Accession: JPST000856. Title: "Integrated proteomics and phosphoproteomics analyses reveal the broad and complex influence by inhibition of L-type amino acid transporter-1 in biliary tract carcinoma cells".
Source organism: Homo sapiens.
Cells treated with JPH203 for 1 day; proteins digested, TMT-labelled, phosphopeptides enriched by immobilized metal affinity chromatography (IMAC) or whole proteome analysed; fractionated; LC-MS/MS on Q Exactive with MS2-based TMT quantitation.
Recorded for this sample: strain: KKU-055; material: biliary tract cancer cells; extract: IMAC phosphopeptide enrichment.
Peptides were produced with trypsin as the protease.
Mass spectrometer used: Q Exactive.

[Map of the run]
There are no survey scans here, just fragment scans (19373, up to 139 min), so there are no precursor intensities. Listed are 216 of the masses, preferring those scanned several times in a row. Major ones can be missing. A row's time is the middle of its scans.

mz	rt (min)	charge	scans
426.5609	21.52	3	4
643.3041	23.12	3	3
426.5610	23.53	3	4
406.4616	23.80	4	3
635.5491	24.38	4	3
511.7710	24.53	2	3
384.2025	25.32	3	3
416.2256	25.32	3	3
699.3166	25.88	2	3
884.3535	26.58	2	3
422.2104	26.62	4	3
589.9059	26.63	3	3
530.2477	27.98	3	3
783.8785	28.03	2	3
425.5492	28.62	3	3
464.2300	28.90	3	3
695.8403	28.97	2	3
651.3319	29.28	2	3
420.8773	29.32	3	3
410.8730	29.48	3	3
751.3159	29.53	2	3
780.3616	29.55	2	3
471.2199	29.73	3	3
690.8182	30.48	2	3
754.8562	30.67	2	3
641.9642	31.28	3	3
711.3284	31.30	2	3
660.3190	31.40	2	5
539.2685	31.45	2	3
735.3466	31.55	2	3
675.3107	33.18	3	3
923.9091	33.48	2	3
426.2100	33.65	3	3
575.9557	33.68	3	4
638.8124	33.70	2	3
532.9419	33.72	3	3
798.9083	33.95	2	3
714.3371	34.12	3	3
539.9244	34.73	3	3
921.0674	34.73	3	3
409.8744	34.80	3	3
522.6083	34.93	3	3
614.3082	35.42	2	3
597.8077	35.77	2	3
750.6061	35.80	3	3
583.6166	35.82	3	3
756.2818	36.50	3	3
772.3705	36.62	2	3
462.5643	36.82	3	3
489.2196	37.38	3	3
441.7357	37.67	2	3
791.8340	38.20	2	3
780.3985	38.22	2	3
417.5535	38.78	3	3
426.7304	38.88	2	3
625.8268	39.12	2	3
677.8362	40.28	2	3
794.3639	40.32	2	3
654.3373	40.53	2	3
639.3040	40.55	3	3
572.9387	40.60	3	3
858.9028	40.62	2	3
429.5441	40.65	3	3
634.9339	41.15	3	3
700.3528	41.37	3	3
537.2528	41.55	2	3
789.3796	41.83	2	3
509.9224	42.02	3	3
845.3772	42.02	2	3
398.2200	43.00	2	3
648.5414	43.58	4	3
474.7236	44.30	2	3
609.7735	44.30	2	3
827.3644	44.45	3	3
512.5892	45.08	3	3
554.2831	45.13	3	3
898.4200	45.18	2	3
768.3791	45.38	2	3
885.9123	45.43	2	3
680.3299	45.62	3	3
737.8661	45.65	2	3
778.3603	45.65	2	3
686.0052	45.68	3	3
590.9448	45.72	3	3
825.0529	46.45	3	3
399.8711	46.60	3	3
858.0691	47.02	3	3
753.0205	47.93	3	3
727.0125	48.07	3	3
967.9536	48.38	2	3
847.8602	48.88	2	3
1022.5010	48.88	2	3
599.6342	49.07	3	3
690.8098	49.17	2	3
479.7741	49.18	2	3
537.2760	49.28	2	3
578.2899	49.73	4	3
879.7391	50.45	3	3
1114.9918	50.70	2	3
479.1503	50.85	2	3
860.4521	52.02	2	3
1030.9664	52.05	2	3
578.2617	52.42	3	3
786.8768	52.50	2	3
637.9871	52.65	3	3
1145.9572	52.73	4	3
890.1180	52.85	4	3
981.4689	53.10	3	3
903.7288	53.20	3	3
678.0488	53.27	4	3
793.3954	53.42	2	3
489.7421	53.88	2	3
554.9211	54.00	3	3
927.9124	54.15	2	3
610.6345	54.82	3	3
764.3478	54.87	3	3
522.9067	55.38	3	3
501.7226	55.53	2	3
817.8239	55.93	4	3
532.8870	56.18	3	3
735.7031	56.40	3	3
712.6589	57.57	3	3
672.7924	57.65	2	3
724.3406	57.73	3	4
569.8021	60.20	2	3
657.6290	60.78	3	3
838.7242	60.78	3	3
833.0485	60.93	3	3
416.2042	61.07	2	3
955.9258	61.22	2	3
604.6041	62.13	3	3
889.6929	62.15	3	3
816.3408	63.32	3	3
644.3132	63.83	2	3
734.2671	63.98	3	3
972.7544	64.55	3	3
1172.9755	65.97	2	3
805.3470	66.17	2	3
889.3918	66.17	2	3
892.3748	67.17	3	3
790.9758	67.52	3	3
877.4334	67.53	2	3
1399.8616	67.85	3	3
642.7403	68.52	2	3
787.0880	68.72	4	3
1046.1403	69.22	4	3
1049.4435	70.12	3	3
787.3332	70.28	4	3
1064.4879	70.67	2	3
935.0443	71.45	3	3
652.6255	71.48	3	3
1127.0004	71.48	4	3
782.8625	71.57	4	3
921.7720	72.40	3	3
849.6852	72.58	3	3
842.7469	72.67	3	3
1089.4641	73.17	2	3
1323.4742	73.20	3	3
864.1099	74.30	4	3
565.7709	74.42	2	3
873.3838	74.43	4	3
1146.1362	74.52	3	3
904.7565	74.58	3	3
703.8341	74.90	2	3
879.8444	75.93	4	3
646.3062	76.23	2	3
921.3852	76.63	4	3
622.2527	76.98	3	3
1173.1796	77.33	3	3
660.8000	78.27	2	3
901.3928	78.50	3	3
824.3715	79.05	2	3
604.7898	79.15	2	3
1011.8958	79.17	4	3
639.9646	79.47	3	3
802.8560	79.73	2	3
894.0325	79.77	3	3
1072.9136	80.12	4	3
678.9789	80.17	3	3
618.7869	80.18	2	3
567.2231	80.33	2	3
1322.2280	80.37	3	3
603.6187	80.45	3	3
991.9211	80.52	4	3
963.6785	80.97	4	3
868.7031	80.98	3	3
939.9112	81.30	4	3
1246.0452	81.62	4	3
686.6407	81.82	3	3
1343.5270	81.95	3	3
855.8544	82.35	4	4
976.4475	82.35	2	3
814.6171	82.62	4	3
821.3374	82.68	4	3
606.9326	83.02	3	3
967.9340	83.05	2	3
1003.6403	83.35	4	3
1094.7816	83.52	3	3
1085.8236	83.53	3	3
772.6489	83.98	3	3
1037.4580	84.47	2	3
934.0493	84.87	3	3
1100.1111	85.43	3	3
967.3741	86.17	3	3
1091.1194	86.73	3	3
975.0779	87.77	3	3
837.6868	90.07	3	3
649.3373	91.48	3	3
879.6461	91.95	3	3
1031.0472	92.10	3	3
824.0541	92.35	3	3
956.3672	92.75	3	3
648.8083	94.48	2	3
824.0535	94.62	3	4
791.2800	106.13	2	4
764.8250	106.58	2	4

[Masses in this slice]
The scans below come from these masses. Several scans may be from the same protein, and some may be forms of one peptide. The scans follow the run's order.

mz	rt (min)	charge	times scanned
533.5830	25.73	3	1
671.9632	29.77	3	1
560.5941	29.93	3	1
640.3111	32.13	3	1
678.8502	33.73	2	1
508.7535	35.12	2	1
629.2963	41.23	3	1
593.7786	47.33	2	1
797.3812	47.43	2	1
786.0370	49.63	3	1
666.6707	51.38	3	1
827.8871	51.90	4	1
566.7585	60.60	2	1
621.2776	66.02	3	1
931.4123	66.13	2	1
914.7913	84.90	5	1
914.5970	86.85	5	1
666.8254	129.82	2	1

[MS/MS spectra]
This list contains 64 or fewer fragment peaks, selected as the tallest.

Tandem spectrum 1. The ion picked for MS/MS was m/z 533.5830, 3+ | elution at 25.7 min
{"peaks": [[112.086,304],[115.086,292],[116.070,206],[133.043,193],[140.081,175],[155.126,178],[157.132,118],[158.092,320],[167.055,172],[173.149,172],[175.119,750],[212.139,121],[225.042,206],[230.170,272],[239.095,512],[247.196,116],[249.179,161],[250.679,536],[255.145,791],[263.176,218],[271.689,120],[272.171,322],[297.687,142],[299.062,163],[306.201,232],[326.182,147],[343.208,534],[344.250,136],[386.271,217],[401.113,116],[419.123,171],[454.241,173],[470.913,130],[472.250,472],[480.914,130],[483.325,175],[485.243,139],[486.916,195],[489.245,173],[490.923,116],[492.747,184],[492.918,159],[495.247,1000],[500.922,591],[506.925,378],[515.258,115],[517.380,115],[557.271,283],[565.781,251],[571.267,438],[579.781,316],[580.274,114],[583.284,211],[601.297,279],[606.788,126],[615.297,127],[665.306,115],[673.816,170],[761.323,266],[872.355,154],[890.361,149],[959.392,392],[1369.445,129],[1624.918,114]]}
Hits:
1) [TMT6plex]-RRS[Phospho]EC[Carbamidomethyl]EEAPR, very strong
Peak assignments: 112.086 -> imm(R-NH3); 133.043 -> imm(C(cam)); 158.092 -> y1-NH3; 175.119 -> y1; 230.170 -> cleaved tag; 255.145 -> y2-NH3; 263.176 -> b2-NH3²⁺; 271.689 -> b2²⁺; 272.171 -> y2; 306.201 -> b3-H3PO4²⁺; 326.182 -> y3-NH3; 343.208 -> y3; 386.271 -> b1; 401.113 -> internal EC[Carbamidomethyl]E-H2O; 419.123 -> internal EC[Carbamidomethyl]E; 454.241 -> y4-H2O; 472.250 -> y4; 500.922 -> p-H3PO4³⁺; 515.258 -> b6-H3PO4²⁺; 579.781 -> b7-H3PO4²⁺; 583.284 -> y5-H2O; 601.297 -> y5; 615.297 -> b8-H3PO4²⁺; 761.323 -> y6; 872.355 -> y7-H2O; 890.361 -> y7; 959.392 -> y8-H3PO4

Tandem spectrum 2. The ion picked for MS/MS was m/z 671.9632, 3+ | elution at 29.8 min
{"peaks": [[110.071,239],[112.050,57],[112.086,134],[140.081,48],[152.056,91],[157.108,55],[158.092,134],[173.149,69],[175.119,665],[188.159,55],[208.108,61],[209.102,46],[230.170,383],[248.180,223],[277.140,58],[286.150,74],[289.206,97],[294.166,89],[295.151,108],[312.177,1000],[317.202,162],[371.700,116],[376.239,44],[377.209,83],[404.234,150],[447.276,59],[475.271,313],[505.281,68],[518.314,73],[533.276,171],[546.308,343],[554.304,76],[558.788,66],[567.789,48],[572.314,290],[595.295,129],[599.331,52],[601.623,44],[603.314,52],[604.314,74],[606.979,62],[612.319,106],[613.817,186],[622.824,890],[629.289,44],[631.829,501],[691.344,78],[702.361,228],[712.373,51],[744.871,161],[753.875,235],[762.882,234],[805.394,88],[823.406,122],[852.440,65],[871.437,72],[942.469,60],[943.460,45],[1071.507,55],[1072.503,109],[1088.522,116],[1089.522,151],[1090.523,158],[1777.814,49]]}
Hits:
1) [TMT6plex]-SSAASS[Phospho]PAAGRS[Phospho]PADHR, moderate
2) [TMT6plex]-SSAAS[Phospho]SPAAGRS[Phospho]PADHR, very weak
Peak assignments under the best match: 110.071 -> imm(H); 112.086 -> imm(R-NH3); 157.108 -> y1-H2O; 158.092 -> y1-NH3; 175.119 -> y1; 230.170 -> cleaved tag; 289.206 -> a1; 294.166 -> y2-H2O; 295.151 -> y2-NH3; 312.177 -> y2; 317.202 -> b1; 376.239 -> a2; 404.234 -> b2; 447.276 -> a3; 475.271 -> b3; 518.314 -> a4; 546.308 -> b4; 558.788 -> y11-H3PO4²⁺; 595.295 -> y5; 702.361 -> b6-H3PO4

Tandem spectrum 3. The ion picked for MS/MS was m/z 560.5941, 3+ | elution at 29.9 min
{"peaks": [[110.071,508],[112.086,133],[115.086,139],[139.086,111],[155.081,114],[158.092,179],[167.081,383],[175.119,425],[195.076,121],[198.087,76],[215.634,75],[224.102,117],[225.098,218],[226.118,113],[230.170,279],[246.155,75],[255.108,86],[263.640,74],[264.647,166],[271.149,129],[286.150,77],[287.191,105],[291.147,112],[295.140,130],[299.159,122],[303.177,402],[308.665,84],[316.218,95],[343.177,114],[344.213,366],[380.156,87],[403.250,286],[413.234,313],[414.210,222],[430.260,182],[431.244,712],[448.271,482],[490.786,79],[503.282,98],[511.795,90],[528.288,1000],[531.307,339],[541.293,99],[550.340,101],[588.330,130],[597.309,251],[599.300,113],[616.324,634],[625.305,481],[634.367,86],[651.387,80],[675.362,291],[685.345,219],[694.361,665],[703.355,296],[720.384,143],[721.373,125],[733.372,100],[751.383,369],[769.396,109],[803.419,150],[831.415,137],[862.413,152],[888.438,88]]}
Hits:
1) [TMT6plex]-GGSQGSQGPS[Phospho]PQGAR, very strong
Peak assignments: 112.086 -> imm(R-NH3); 155.081 -> internal GP; 158.092 -> y1-NH3; 175.119 -> y1; 226.118 -> internal PQ; 230.170 -> cleaved tag; 246.155 -> y2; 264.647 -> y5²⁺; 286.150 -> y3-NH3; 287.191 -> b1; 299.159 -> y6-H3PO4²⁺; 303.177 -> y3; 316.218 -> a2; 344.213 -> b2; 403.250 -> a3; 413.234 -> b3-H2O; 414.210 -> y4-NH3; 431.244 -> b3; 528.288 -> y5; 541.293 -> b4-H2O; 588.330 -> a5; 597.309 -> y6-H3PO4; 599.300 -> b5-NH3; 616.324 -> b5; 675.362 -> a6; 685.345 -> b6-H2O; 694.361 -> y7-H3PO4; 703.355 -> b6; 751.383 -> y8-H3PO4; 803.419 -> a7; 831.415 -> b7; 888.438 -> b8

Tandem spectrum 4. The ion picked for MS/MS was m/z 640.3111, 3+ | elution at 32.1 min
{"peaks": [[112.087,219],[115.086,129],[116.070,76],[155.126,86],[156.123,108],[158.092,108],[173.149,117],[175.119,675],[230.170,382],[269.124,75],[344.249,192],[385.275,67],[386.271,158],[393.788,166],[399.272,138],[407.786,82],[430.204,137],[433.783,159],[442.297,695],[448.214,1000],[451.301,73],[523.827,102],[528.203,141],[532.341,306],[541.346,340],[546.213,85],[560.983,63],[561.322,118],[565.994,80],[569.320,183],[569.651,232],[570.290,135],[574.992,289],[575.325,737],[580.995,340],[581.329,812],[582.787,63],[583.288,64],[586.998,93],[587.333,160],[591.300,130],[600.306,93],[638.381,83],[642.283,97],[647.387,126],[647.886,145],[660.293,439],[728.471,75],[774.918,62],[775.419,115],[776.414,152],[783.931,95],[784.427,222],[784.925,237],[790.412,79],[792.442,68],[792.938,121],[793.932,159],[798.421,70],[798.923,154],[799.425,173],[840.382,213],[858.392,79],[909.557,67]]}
Hits:
1) [TMT6plex]-RAK[TMT6plex]S[Phospho]PT[Phospho]PDGSER, very strong
Peak assignments: 112.087 -> imm(R-NH3); 158.092 -> y1-NH3; 175.119 -> y1; 230.170 -> cleaved tag; 386.271 -> b1; 399.272 -> b3-NH3²⁺; 407.786 -> b3²⁺; 430.204 -> y4-H2O; 442.297 -> b4-H3PO4²⁺; 448.214 -> y4; 546.213 -> y5-NH3; 581.329 -> b6-H3PO4²⁺; 642.283 -> y6-H2O; 660.293 -> y6; 840.382 -> y8-H3PO4

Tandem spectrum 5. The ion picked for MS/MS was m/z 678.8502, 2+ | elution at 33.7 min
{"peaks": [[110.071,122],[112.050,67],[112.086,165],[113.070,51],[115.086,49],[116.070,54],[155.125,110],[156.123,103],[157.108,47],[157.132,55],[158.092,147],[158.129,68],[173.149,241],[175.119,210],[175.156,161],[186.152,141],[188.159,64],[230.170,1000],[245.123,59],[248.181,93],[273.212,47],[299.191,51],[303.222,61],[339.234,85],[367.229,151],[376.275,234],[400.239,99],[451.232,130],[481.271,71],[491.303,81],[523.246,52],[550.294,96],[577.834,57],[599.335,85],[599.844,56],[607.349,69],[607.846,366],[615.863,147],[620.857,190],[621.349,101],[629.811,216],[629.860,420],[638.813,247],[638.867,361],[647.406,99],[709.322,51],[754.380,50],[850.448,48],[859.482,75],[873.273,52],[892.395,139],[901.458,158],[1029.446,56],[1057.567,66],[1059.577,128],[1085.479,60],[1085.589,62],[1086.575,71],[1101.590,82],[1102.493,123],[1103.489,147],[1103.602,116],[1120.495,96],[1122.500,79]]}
Hits:
1) [TMT6plex]-TS[Phospho]PDRDK[TMT6plex], weak
2) [TMT6plex]-T[Phospho]SPDRDK[TMT6plex], weak
Peak assignments under the best match: 112.086 -> imm(R-NH3); 230.170 -> cleaved tag; 303.222 -> a1; 376.275 -> y1; 400.239 -> b2-H3PO4; 491.303 -> y2; 629.860 -> p-H3PO4²⁺; 647.406 -> y3; 859.482 -> y5

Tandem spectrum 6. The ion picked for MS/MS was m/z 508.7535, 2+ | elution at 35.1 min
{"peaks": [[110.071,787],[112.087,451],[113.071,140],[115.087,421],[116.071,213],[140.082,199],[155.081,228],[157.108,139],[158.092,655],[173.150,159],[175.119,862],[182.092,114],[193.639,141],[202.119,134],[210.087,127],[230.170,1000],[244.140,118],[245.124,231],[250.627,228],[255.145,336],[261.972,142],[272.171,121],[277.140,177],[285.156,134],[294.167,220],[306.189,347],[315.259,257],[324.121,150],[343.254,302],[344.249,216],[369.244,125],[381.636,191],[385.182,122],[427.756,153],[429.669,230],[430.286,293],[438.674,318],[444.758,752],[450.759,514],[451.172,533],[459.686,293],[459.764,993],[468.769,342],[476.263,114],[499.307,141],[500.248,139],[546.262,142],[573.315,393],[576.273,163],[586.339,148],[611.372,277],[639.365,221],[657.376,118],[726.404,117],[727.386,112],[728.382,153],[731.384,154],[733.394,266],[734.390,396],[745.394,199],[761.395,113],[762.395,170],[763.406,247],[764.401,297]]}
Hits:
1) [TMT6plex]-LSS[Phospho]SASR, weak
2) [TMT6plex]-LSSS[Phospho]ASR, very weak
3) [TMT6plex]-LS[Phospho]SSASR, very weak
4) [TMT6plex]-LSSSAS[Phospho]R, very weak
Peak assignments under the best match: 112.087 -> imm(R-NH3); 157.108 -> y1-H2O; 158.092 -> y1-NH3; 175.119 -> y1; 230.170 -> cleaved tag; 244.140 -> y2-H2O; 245.124 -> y2-NH3; 315.259 -> a1; 343.254 -> b1; 430.286 -> b2; 459.764 -> p-H3PO4²⁺; 499.307 -> b3-H3PO4; 500.248 -> p-NH3²⁺; 576.273 -> y6-H3PO4; 586.339 -> b4-H3PO4; 657.376 -> b5-H3PO4

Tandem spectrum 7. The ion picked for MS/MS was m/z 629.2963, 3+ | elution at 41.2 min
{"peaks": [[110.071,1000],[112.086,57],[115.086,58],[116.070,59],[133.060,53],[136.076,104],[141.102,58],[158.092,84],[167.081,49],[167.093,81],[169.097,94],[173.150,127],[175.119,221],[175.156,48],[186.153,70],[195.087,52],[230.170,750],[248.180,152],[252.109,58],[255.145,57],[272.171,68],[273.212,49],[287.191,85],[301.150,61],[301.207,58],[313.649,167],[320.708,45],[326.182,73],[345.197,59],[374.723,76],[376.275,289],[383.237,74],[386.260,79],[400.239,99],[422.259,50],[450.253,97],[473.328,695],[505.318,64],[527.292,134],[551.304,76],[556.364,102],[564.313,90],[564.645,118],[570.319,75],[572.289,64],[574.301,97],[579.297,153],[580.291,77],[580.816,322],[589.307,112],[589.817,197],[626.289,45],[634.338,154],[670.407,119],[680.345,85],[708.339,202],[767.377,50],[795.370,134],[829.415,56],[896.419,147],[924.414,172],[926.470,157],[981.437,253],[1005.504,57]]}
Hits:
1) [TMT6plex]-GYEESEGHNT[Phospho]PK[TMT6plex], very strong
Peak assignments: 110.071 -> imm(H); 136.076 -> imm(Y); 167.093 -> internal GH-CO; 195.087 -> internal GH; 230.170 -> cleaved tag; 252.109 -> internal HN; 287.191 -> b1; 376.275 -> y1; 422.259 -> a2; 450.253 -> b2; 473.328 -> y2; 551.304 -> a3; 556.364 -> y3-H3PO4; 579.297 -> b3; 670.407 -> y4-H3PO4; 680.345 -> a4; 708.339 -> b4; 767.377 -> a5; 795.370 -> b5; 896.419 -> a6; 924.414 -> b6; 981.437 -> b7

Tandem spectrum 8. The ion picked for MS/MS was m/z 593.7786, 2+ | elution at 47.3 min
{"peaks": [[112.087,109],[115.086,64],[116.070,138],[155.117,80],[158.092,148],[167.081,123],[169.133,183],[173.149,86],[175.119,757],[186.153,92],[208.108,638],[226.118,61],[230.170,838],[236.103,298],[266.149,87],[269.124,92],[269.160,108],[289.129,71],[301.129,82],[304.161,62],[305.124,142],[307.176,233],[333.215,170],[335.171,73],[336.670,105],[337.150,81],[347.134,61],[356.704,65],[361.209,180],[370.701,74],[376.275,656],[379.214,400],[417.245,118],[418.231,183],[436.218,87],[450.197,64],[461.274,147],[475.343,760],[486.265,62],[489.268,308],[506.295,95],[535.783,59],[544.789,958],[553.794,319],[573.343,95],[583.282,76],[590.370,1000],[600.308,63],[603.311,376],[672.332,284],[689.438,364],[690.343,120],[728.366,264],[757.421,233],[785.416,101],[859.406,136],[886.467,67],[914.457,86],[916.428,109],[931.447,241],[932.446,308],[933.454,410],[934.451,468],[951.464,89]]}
Hits:
1) [TMT6plex]-MGANS[Phospho]LER, very strong
Peak assignments: 112.087 -> imm(R-NH3); 158.092 -> y1-NH3; 175.119 -> y1; 230.170 -> cleaved tag; 304.161 -> y2; 333.215 -> a1; 361.209 -> b1; 417.245 -> y3; 418.231 -> b2; 461.274 -> a3; 486.265 -> y4-H3PO4; 489.268 -> b3; 544.789 -> p-H3PO4²⁺; 600.308 -> y5-H3PO4; 603.311 -> b4; 672.332 -> b5-H3PO4; 728.366 -> y7-H3PO4; 785.416 -> b6-H3PO4; 914.457 -> b7-H3PO4

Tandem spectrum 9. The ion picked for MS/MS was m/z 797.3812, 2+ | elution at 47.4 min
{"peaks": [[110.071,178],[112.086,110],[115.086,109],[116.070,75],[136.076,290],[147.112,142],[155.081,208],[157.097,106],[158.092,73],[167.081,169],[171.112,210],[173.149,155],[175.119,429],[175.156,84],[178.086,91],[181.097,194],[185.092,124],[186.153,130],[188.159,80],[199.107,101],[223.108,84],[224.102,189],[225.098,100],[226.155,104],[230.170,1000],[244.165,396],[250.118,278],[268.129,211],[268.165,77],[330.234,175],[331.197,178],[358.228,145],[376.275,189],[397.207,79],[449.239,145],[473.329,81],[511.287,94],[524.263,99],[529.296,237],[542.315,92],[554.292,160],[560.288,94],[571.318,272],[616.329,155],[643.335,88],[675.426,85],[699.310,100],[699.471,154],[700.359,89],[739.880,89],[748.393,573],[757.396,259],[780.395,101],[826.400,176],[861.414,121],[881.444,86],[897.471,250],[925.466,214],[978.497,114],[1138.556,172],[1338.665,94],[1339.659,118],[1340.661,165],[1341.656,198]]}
Hits:
1) [TMT6plex]-QGGGGGGGS[Phospho]VPGIER, very strong
Peak assignments: 112.086 -> imm(R-NH3); 158.092 -> y1-NH3; 175.119 -> y1; 230.170 -> cleaved tag; 268.165 -> internal PGI; 330.234 -> a1; 358.228 -> b1; 397.207 -> internal PGIE; 511.287 -> b4-H2O; 529.296 -> b4; 554.292 -> y5-NH3; 571.318 -> y5; 643.335 -> b6; 700.359 -> b7; 748.393 -> p-H3PO4²⁺; 826.400 -> b9-H3PO4; 925.466 -> b10-H3PO4; 1138.556 -> y14-H3PO4

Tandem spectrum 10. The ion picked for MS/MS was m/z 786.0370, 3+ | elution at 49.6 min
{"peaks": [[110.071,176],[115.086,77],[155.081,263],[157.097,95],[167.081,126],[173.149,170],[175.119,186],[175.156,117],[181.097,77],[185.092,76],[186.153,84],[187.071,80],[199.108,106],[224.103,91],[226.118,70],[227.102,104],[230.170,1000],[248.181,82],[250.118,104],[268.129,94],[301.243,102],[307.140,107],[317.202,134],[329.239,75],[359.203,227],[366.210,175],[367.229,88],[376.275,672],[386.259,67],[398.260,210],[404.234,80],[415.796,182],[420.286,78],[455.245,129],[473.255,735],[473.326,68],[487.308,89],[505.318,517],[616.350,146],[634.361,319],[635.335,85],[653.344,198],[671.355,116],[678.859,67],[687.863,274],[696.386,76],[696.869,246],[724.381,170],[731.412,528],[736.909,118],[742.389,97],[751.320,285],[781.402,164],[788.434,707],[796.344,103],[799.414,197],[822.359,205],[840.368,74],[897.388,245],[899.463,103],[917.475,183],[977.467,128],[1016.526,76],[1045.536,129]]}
Hits:
1) [TMT6plex]-SSS[Phospho]PTAGPSTEGAEGPEEK[TMT6plex], very strong
Peak assignments: 155.081 -> internal GP; 157.097 -> internal PS-CO; 167.081 -> internal PS-H2O; 181.097 -> internal PT-H2O; 185.092 -> internal PS; 187.071 -> internal EG; 199.108 -> internal PT; 226.118 -> internal AGP; 227.102 -> internal PE; 230.170 -> cleaved tag; 317.202 -> b1; 366.210 -> y4²⁺; 376.275 -> y1; 404.234 -> b2; 473.255 -> b3-H3PO4; 487.308 -> y2-H2O; 505.318 -> y2; 616.350 -> y3-H2O; 634.361 -> y3; 671.355 -> b5-H3PO4; 731.412 -> y4; 742.389 -> b6-H3PO4; 751.320 -> b5-H2O; 788.434 -> y5; 799.414 -> b7-H3PO4; 822.359 -> b6-H2O; 840.368 -> b6; 897.388 -> b7; 899.463 -> y6-H2O; 917.475 -> y6; 1045.536 -> y8

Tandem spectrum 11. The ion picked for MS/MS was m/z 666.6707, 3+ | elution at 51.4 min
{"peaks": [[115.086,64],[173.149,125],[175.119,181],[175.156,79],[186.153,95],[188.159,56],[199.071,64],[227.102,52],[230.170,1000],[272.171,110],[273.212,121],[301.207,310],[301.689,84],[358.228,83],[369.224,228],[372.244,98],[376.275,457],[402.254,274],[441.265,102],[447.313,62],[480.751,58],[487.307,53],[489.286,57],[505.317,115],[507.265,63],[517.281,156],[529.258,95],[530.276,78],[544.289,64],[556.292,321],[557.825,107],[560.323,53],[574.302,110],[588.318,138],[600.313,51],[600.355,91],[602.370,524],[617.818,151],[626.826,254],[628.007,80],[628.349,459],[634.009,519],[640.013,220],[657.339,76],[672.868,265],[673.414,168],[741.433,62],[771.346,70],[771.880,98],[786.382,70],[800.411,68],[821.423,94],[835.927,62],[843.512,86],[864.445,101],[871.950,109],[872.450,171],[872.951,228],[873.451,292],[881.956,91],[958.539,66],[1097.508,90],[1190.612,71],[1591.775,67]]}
Hits:
1) [TMT6plex]-AAS[Phospho]DTERDGLAPEK[TMT6plex], strong
2) [TMT6plex]-AASDT[Phospho]ERDGLAPEK[TMT6plex], very weak
Peak assignments under the best match: 230.170 -> cleaved tag; 273.212 -> a1; 301.207 -> b1; 301.689 -> y3²⁺; 372.244 -> b2; 376.275 -> y1; 441.265 -> b3-H3PO4; 487.307 -> y2-H2O; 505.317 -> y2; 529.258 -> b8-H3PO4²⁺; 556.292 -> b4-H3PO4; 557.825 -> y8²⁺; 602.370 -> y3; 634.009 -> p-H3PO4³⁺; 657.339 -> b5-H3PO4; 672.868 -> y10²⁺; 786.382 -> b6-H3PO4; 800.411 -> y13-H3PO4²⁺; 843.512 -> y6; 958.539 -> y7

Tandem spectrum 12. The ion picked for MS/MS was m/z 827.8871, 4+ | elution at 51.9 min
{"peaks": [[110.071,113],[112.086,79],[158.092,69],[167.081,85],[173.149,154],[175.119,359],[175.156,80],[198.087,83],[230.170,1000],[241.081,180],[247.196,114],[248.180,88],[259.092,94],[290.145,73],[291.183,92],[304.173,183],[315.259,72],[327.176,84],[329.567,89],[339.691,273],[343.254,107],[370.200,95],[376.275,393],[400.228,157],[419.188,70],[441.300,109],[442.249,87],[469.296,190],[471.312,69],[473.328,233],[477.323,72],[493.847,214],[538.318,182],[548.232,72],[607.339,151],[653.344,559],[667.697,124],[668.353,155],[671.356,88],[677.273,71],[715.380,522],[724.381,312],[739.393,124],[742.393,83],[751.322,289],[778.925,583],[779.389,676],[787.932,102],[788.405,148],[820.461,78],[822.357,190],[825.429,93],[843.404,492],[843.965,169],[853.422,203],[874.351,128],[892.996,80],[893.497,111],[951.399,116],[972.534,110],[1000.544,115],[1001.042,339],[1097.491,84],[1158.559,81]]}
Hits: unidentified

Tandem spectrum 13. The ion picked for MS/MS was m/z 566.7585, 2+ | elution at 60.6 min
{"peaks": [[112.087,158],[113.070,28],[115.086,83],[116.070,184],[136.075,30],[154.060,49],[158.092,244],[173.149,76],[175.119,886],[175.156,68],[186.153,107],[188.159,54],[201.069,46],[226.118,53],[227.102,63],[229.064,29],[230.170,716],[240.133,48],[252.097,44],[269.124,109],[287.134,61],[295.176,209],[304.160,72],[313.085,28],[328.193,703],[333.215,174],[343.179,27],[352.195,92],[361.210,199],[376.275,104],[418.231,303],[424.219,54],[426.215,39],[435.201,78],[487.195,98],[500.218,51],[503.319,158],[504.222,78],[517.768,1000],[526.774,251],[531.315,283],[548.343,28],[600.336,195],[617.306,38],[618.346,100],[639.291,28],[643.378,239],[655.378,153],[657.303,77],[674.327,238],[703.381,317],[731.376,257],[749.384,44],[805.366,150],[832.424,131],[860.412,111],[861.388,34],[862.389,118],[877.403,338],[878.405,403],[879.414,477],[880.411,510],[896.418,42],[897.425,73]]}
Hits:
1) [TMT6plex]-MGLS[Phospho]MER, very strong
Peak assignments: 112.087 -> imm(R-NH3); 158.092 -> y1-NH3; 175.119 -> y1; 230.170 -> cleaved tag; 287.134 -> y2-NH3; 304.160 -> y2; 333.215 -> a1; 361.210 -> b1; 418.231 -> b2; 435.201 -> y3; 503.319 -> a3; 504.222 -> y4-H3PO4; 517.768 -> p-H3PO4²⁺; 531.315 -> b3; 600.336 -> b4-H3PO4; 617.306 -> y5-H3PO4; 674.327 -> y6-H3PO4; 731.376 -> b5-H3PO4; 860.412 -> b6-H3PO4

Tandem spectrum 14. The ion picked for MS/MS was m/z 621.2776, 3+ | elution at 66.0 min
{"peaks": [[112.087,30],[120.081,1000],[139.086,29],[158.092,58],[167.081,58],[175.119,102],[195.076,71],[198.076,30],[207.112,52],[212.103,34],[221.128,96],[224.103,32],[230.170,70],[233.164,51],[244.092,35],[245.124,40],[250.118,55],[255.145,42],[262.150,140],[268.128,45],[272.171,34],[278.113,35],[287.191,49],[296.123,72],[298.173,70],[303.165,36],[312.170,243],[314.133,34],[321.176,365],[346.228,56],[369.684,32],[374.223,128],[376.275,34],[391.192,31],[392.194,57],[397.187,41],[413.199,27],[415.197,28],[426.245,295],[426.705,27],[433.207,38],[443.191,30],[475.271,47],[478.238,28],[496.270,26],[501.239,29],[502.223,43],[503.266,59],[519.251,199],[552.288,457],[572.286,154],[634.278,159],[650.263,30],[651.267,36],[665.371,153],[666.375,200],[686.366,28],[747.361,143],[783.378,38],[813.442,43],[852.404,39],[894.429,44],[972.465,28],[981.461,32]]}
Hits:
1) [TMT6plex]-GSES[Phospho]PNSFLDQESR, very strong
Peak assignments: 112.087 -> imm(R-NH3); 120.081 -> imm(F); 158.092 -> y1-NH3; 175.119 -> y1; 212.103 -> internal PN; 230.170 -> cleaved tag; 244.092 -> internal DQ; 245.124 -> y2-NH3; 262.150 -> y2; 287.191 -> b1; 346.228 -> a2; 374.223 -> b2; 391.192 -> y3; 475.271 -> a3; 501.239 -> y4-H2O; 502.223 -> y4-NH3; 503.266 -> b3; 519.251 -> y4; 572.286 -> b4-H3PO4; 634.278 -> y5; 747.361 -> y6; 783.378 -> b6-H3PO4; 894.429 -> y7; 981.461 -> y8

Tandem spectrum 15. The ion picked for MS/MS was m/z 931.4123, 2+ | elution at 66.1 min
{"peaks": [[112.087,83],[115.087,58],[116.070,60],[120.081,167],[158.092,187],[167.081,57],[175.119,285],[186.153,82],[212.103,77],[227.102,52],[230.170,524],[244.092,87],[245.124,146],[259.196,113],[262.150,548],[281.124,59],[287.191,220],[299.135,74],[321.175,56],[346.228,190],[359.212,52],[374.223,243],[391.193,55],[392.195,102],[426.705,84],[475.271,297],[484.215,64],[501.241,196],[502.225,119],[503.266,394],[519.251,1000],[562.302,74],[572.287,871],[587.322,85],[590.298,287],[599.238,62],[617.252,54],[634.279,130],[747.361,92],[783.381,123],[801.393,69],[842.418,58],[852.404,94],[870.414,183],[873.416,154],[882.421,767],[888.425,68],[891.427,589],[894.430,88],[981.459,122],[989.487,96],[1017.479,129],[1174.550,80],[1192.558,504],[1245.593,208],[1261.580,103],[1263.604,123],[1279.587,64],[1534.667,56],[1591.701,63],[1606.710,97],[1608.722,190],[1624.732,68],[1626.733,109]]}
Same neutral mass as scan 14, at another charge and at about the same time. The peaks in common include scan 14's y1, y2, y3, y4, y5, y6, y7 and y8.
Hits:
1) [TMT6plex]-GSES[Phospho]PNSFLDQESR, strong
Peak assignments: 112.087 -> imm(R-NH3); 120.081 -> imm(F); 158.092 -> y1-NH3; 175.119 -> y1; 212.103 -> internal PN; 230.170 -> cleaved tag; 244.092 -> internal DQ; 245.124 -> y2-NH3; 259.196 -> a1; 262.150 -> y2; 281.124 -> internal PNS-H2O; 287.191 -> b1; 299.135 -> internal PNS; 346.228 -> a2; 374.223 -> b2; 391.193 -> y3; 475.271 -> a3; 501.241 -> y4-H2O; 502.225 -> y4-NH3; 503.266 -> b3; 519.251 -> y4; 572.287 -> b4-H3PO4; 617.252 -> y5-NH3; 634.279 -> y5; 747.361 -> y6; 783.381 -> b6-H3PO4; 870.414 -> b7-H3PO4; 882.421 -> p-H3PO4²⁺; 894.430 -> y7; 981.459 -> y8; 1017.479 -> b8-H3PO4; 1174.550 -> y10-H2O; 1192.558 -> y10; 1245.593 -> b10-H3PO4; 1261.580 -> y11-H3PO4

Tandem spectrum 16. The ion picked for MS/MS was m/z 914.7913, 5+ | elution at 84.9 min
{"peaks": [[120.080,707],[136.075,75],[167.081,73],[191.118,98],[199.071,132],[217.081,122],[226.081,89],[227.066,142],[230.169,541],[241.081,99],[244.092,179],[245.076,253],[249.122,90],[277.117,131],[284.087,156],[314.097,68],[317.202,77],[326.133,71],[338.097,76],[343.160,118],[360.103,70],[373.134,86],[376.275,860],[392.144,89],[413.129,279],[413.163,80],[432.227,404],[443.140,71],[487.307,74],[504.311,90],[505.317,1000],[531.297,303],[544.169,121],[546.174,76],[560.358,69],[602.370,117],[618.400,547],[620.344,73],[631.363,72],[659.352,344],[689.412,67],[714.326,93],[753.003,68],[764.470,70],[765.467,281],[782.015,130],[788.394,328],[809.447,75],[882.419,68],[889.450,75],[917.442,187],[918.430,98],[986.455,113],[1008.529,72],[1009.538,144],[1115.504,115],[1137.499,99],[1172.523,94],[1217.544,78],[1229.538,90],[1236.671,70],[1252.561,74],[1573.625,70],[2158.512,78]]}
Hits:
1) [TMT6plex]-SDVQEES[Phospho]EGS[Phospho]DTDDNK[TMT6plex]DSAAFEDNEVQDEFLEK[TMT6plex] via the M+1 peak, very weak
2) [TMT6plex]-SDVQEES[Phospho]EGSDTDDNK[TMT6plex]DS[Phospho]AAFEDNEVQDEFLEK[TMT6plex] via the M+1 peak, very weak
3) [TMT6plex]-SDVQEES[Phospho]EGSDTDDNK[TMT6plex]DS[Phospho]AAFEDN[Deamidated]EVQDEFLEK[TMT6plex], very weak
4) [TMT6plex]-SDVQEES[Phospho]EGSDTDDN[Deamidated]K[TMT6plex]DS[Phospho]AAFEDNEVQDEFLEK[TMT6plex], very weak
Peak assignments under the best match: 120.080 -> imm(F); 199.071 -> internal DT-H2O; 217.081 -> internal DT; 226.081 -> internal NE-H2O; 227.066 -> internal ED-H2O; 230.169 -> cleaved tag; 244.092 -> internal NE; 245.076 -> internal ED; 249.122 -> internal FE-CO; 277.117 -> internal FE; 317.202 -> b1; 343.160 -> internal DVQ; 373.134 -> internal QDE; 376.275 -> y1; 392.144 -> internal FED; 432.227 -> b2; 487.307 -> y2-H2O; 505.317 -> y2; 531.297 -> b3; 618.400 -> y3; 631.363 -> a4; 659.352 -> b4; 765.467 -> y4; 788.394 -> b5; 889.450 -> a6; 917.442 -> b6; 986.455 -> b7-H3PO4; 1009.538 -> y6; 1115.504 -> b8-H3PO4; 1172.523 -> b9-H3PO4; 1236.671 -> y8

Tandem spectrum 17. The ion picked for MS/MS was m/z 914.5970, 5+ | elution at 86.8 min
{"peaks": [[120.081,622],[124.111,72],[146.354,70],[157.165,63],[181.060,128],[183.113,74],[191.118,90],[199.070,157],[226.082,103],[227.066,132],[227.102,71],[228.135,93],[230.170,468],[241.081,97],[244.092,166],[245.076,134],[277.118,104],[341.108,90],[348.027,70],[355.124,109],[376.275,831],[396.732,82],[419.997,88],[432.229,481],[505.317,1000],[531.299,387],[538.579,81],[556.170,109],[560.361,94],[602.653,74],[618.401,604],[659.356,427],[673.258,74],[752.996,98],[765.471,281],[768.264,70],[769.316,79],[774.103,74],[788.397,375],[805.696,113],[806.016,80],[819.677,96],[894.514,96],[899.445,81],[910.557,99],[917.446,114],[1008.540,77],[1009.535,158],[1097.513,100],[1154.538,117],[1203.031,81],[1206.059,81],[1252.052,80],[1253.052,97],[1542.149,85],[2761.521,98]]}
Hits:
1) [TMT6plex]-SDVQEES[Phospho]EGS[Phospho]DTDDNK[TMT6plex]DSAAFEDNEVQDEFLEK[TMT6plex], very weak
2) [TMT6plex]-SDVQEES[Phospho]EGSDTDDNK[TMT6plex]DS[Phospho]AAFEDNEVQDEFLEK[TMT6plex], very weak
3) [TMT6plex]-SDVQEES[Phospho]EGSDT[Phospho]DDNK[TMT6plex]DSAAFEDNEVQDEFLEK[TMT6plex], very weak
4) [TMT6plex]-SDVQEESEGS[Phospho]DTDDNK[TMT6plex]DS[Phospho]AAFEDNEVQDEFLEK[TMT6plex], very weak
Peak assignments under the best match: 120.081 -> imm(F); 226.082 -> internal NE-H2O; 227.066 -> internal ED-H2O; 228.135 -> internal VQ; 230.170 -> cleaved tag; 244.092 -> internal NE; 245.076 -> internal ED; 277.118 -> internal FE; 376.275 -> y1; 432.229 -> b2; 505.317 -> y2; 531.299 -> b3; 618.401 -> y3; 659.356 -> b4; 765.471 -> y4; 788.397 -> b5; 894.514 -> y5; 917.446 -> b6; 1009.535 -> y6

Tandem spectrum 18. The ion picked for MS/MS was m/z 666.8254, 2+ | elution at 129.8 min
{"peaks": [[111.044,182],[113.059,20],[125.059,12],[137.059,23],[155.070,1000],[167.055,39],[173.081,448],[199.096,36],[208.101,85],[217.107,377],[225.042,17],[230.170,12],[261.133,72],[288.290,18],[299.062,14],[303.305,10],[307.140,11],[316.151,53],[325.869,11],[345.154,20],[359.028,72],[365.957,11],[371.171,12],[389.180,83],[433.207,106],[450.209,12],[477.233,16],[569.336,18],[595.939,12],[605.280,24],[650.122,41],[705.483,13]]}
Hits: unknown

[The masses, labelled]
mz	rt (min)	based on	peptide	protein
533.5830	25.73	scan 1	[TMT6plex]-RRS[Phospho]EC[Carbamidomethyl]EEAPR	KDM2B
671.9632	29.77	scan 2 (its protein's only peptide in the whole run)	[TMT6plex]-SSAASS[Phospho]PAAGRS[Phospho]PADHR (site uncertain)	SOX4 (rests on one peptide)
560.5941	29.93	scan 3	[TMT6plex]-GGSQGSQGPS[Phospho]PQGAR	NSMCE3
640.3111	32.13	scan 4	[TMT6plex]-RAK[TMT6plex]S[Phospho]PT[Phospho]PDGSER	YTHDC1
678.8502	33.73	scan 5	[TMT6plex]-TS[Phospho]PDRDK[TMT6plex] (site uncertain)	RSRC2
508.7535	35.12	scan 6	[TMT6plex]-LSS[Phospho]SASR (site uncertain)	YTHDC1
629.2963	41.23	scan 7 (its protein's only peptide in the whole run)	[TMT6plex]-GYEESEGHNT[Phospho]PK[TMT6plex]	MORC4 (rests on one peptide)
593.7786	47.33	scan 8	[TMT6plex]-MGANS[Phospho]LER	HNRNPM
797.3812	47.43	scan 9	[TMT6plex]-QGGGGGGGS[Phospho]VPGIER	HNRNPM
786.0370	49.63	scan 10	[TMT6plex]-SSS[Phospho]PTAGPSTEGAEGPEEK[TMT6plex]	KDM2B
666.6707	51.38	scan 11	[TMT6plex]-AAS[Phospho]DTERDGLAPEK[TMT6plex] (site uncertain)	RSRC2
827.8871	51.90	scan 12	unknown	-
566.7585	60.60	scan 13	[TMT6plex]-MGLS[Phospho]MER	HNRNPM
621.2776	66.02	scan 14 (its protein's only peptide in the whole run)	[TMT6plex]-GSES[Phospho]PNSFLDQESR	CNK3/IPCEF1 (or a close relative) (rests on one peptide)
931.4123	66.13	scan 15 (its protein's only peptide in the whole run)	[TMT6plex]-GSES[Phospho]PNSFLDQESR	CNK3/IPCEF1 (or a close relative) (rests on one peptide)
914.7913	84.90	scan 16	[TMT6plex]-SDVQEES[Phospho]EGS[Phospho]DTDDNK[TMT6plex]DSAAFEDNEVQDEFLEK[TMT6plex] via the M+1 peak (only a guess)	BAZ1B, if the peptide is right
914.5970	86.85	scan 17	[TMT6plex]-SDVQEES[Phospho]EGS[Phospho]DTDDNK[TMT6plex]DSAAFEDNEVQDEFLEK[TMT6plex] (only a guess)	BAZ1B, if the peptide is right
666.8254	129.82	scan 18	unknown	-

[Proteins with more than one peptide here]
- Scans 1 and 10: 2 peptides of Lysine-specific demethylase 2B (KDM2B, Q8NHM5). These scans cover residues 766-775 and 912-930 of its 1336 residues.
- Scans 4 and 6: 2 peptides of YTH domain-containing protein 1 (YTHDC1, Q96MU7). These scans cover residues 117-123 and 143-154 of its 727 residues.
- Scans 5 and 11: 2 peptides of Arginine/serine-rich coiled-coil protein 2 (RSRC2, Q7L4I2). These scans cover residues 2-22 of its 434 residues.
- Scans 8, 9 and 13: 3 peptides of Heterogeneous nuclear ribonucleoprotein M (HNRNPM, P52272). These scans cover residues 389-403, 525-531 and 571-578 of its 730 residues.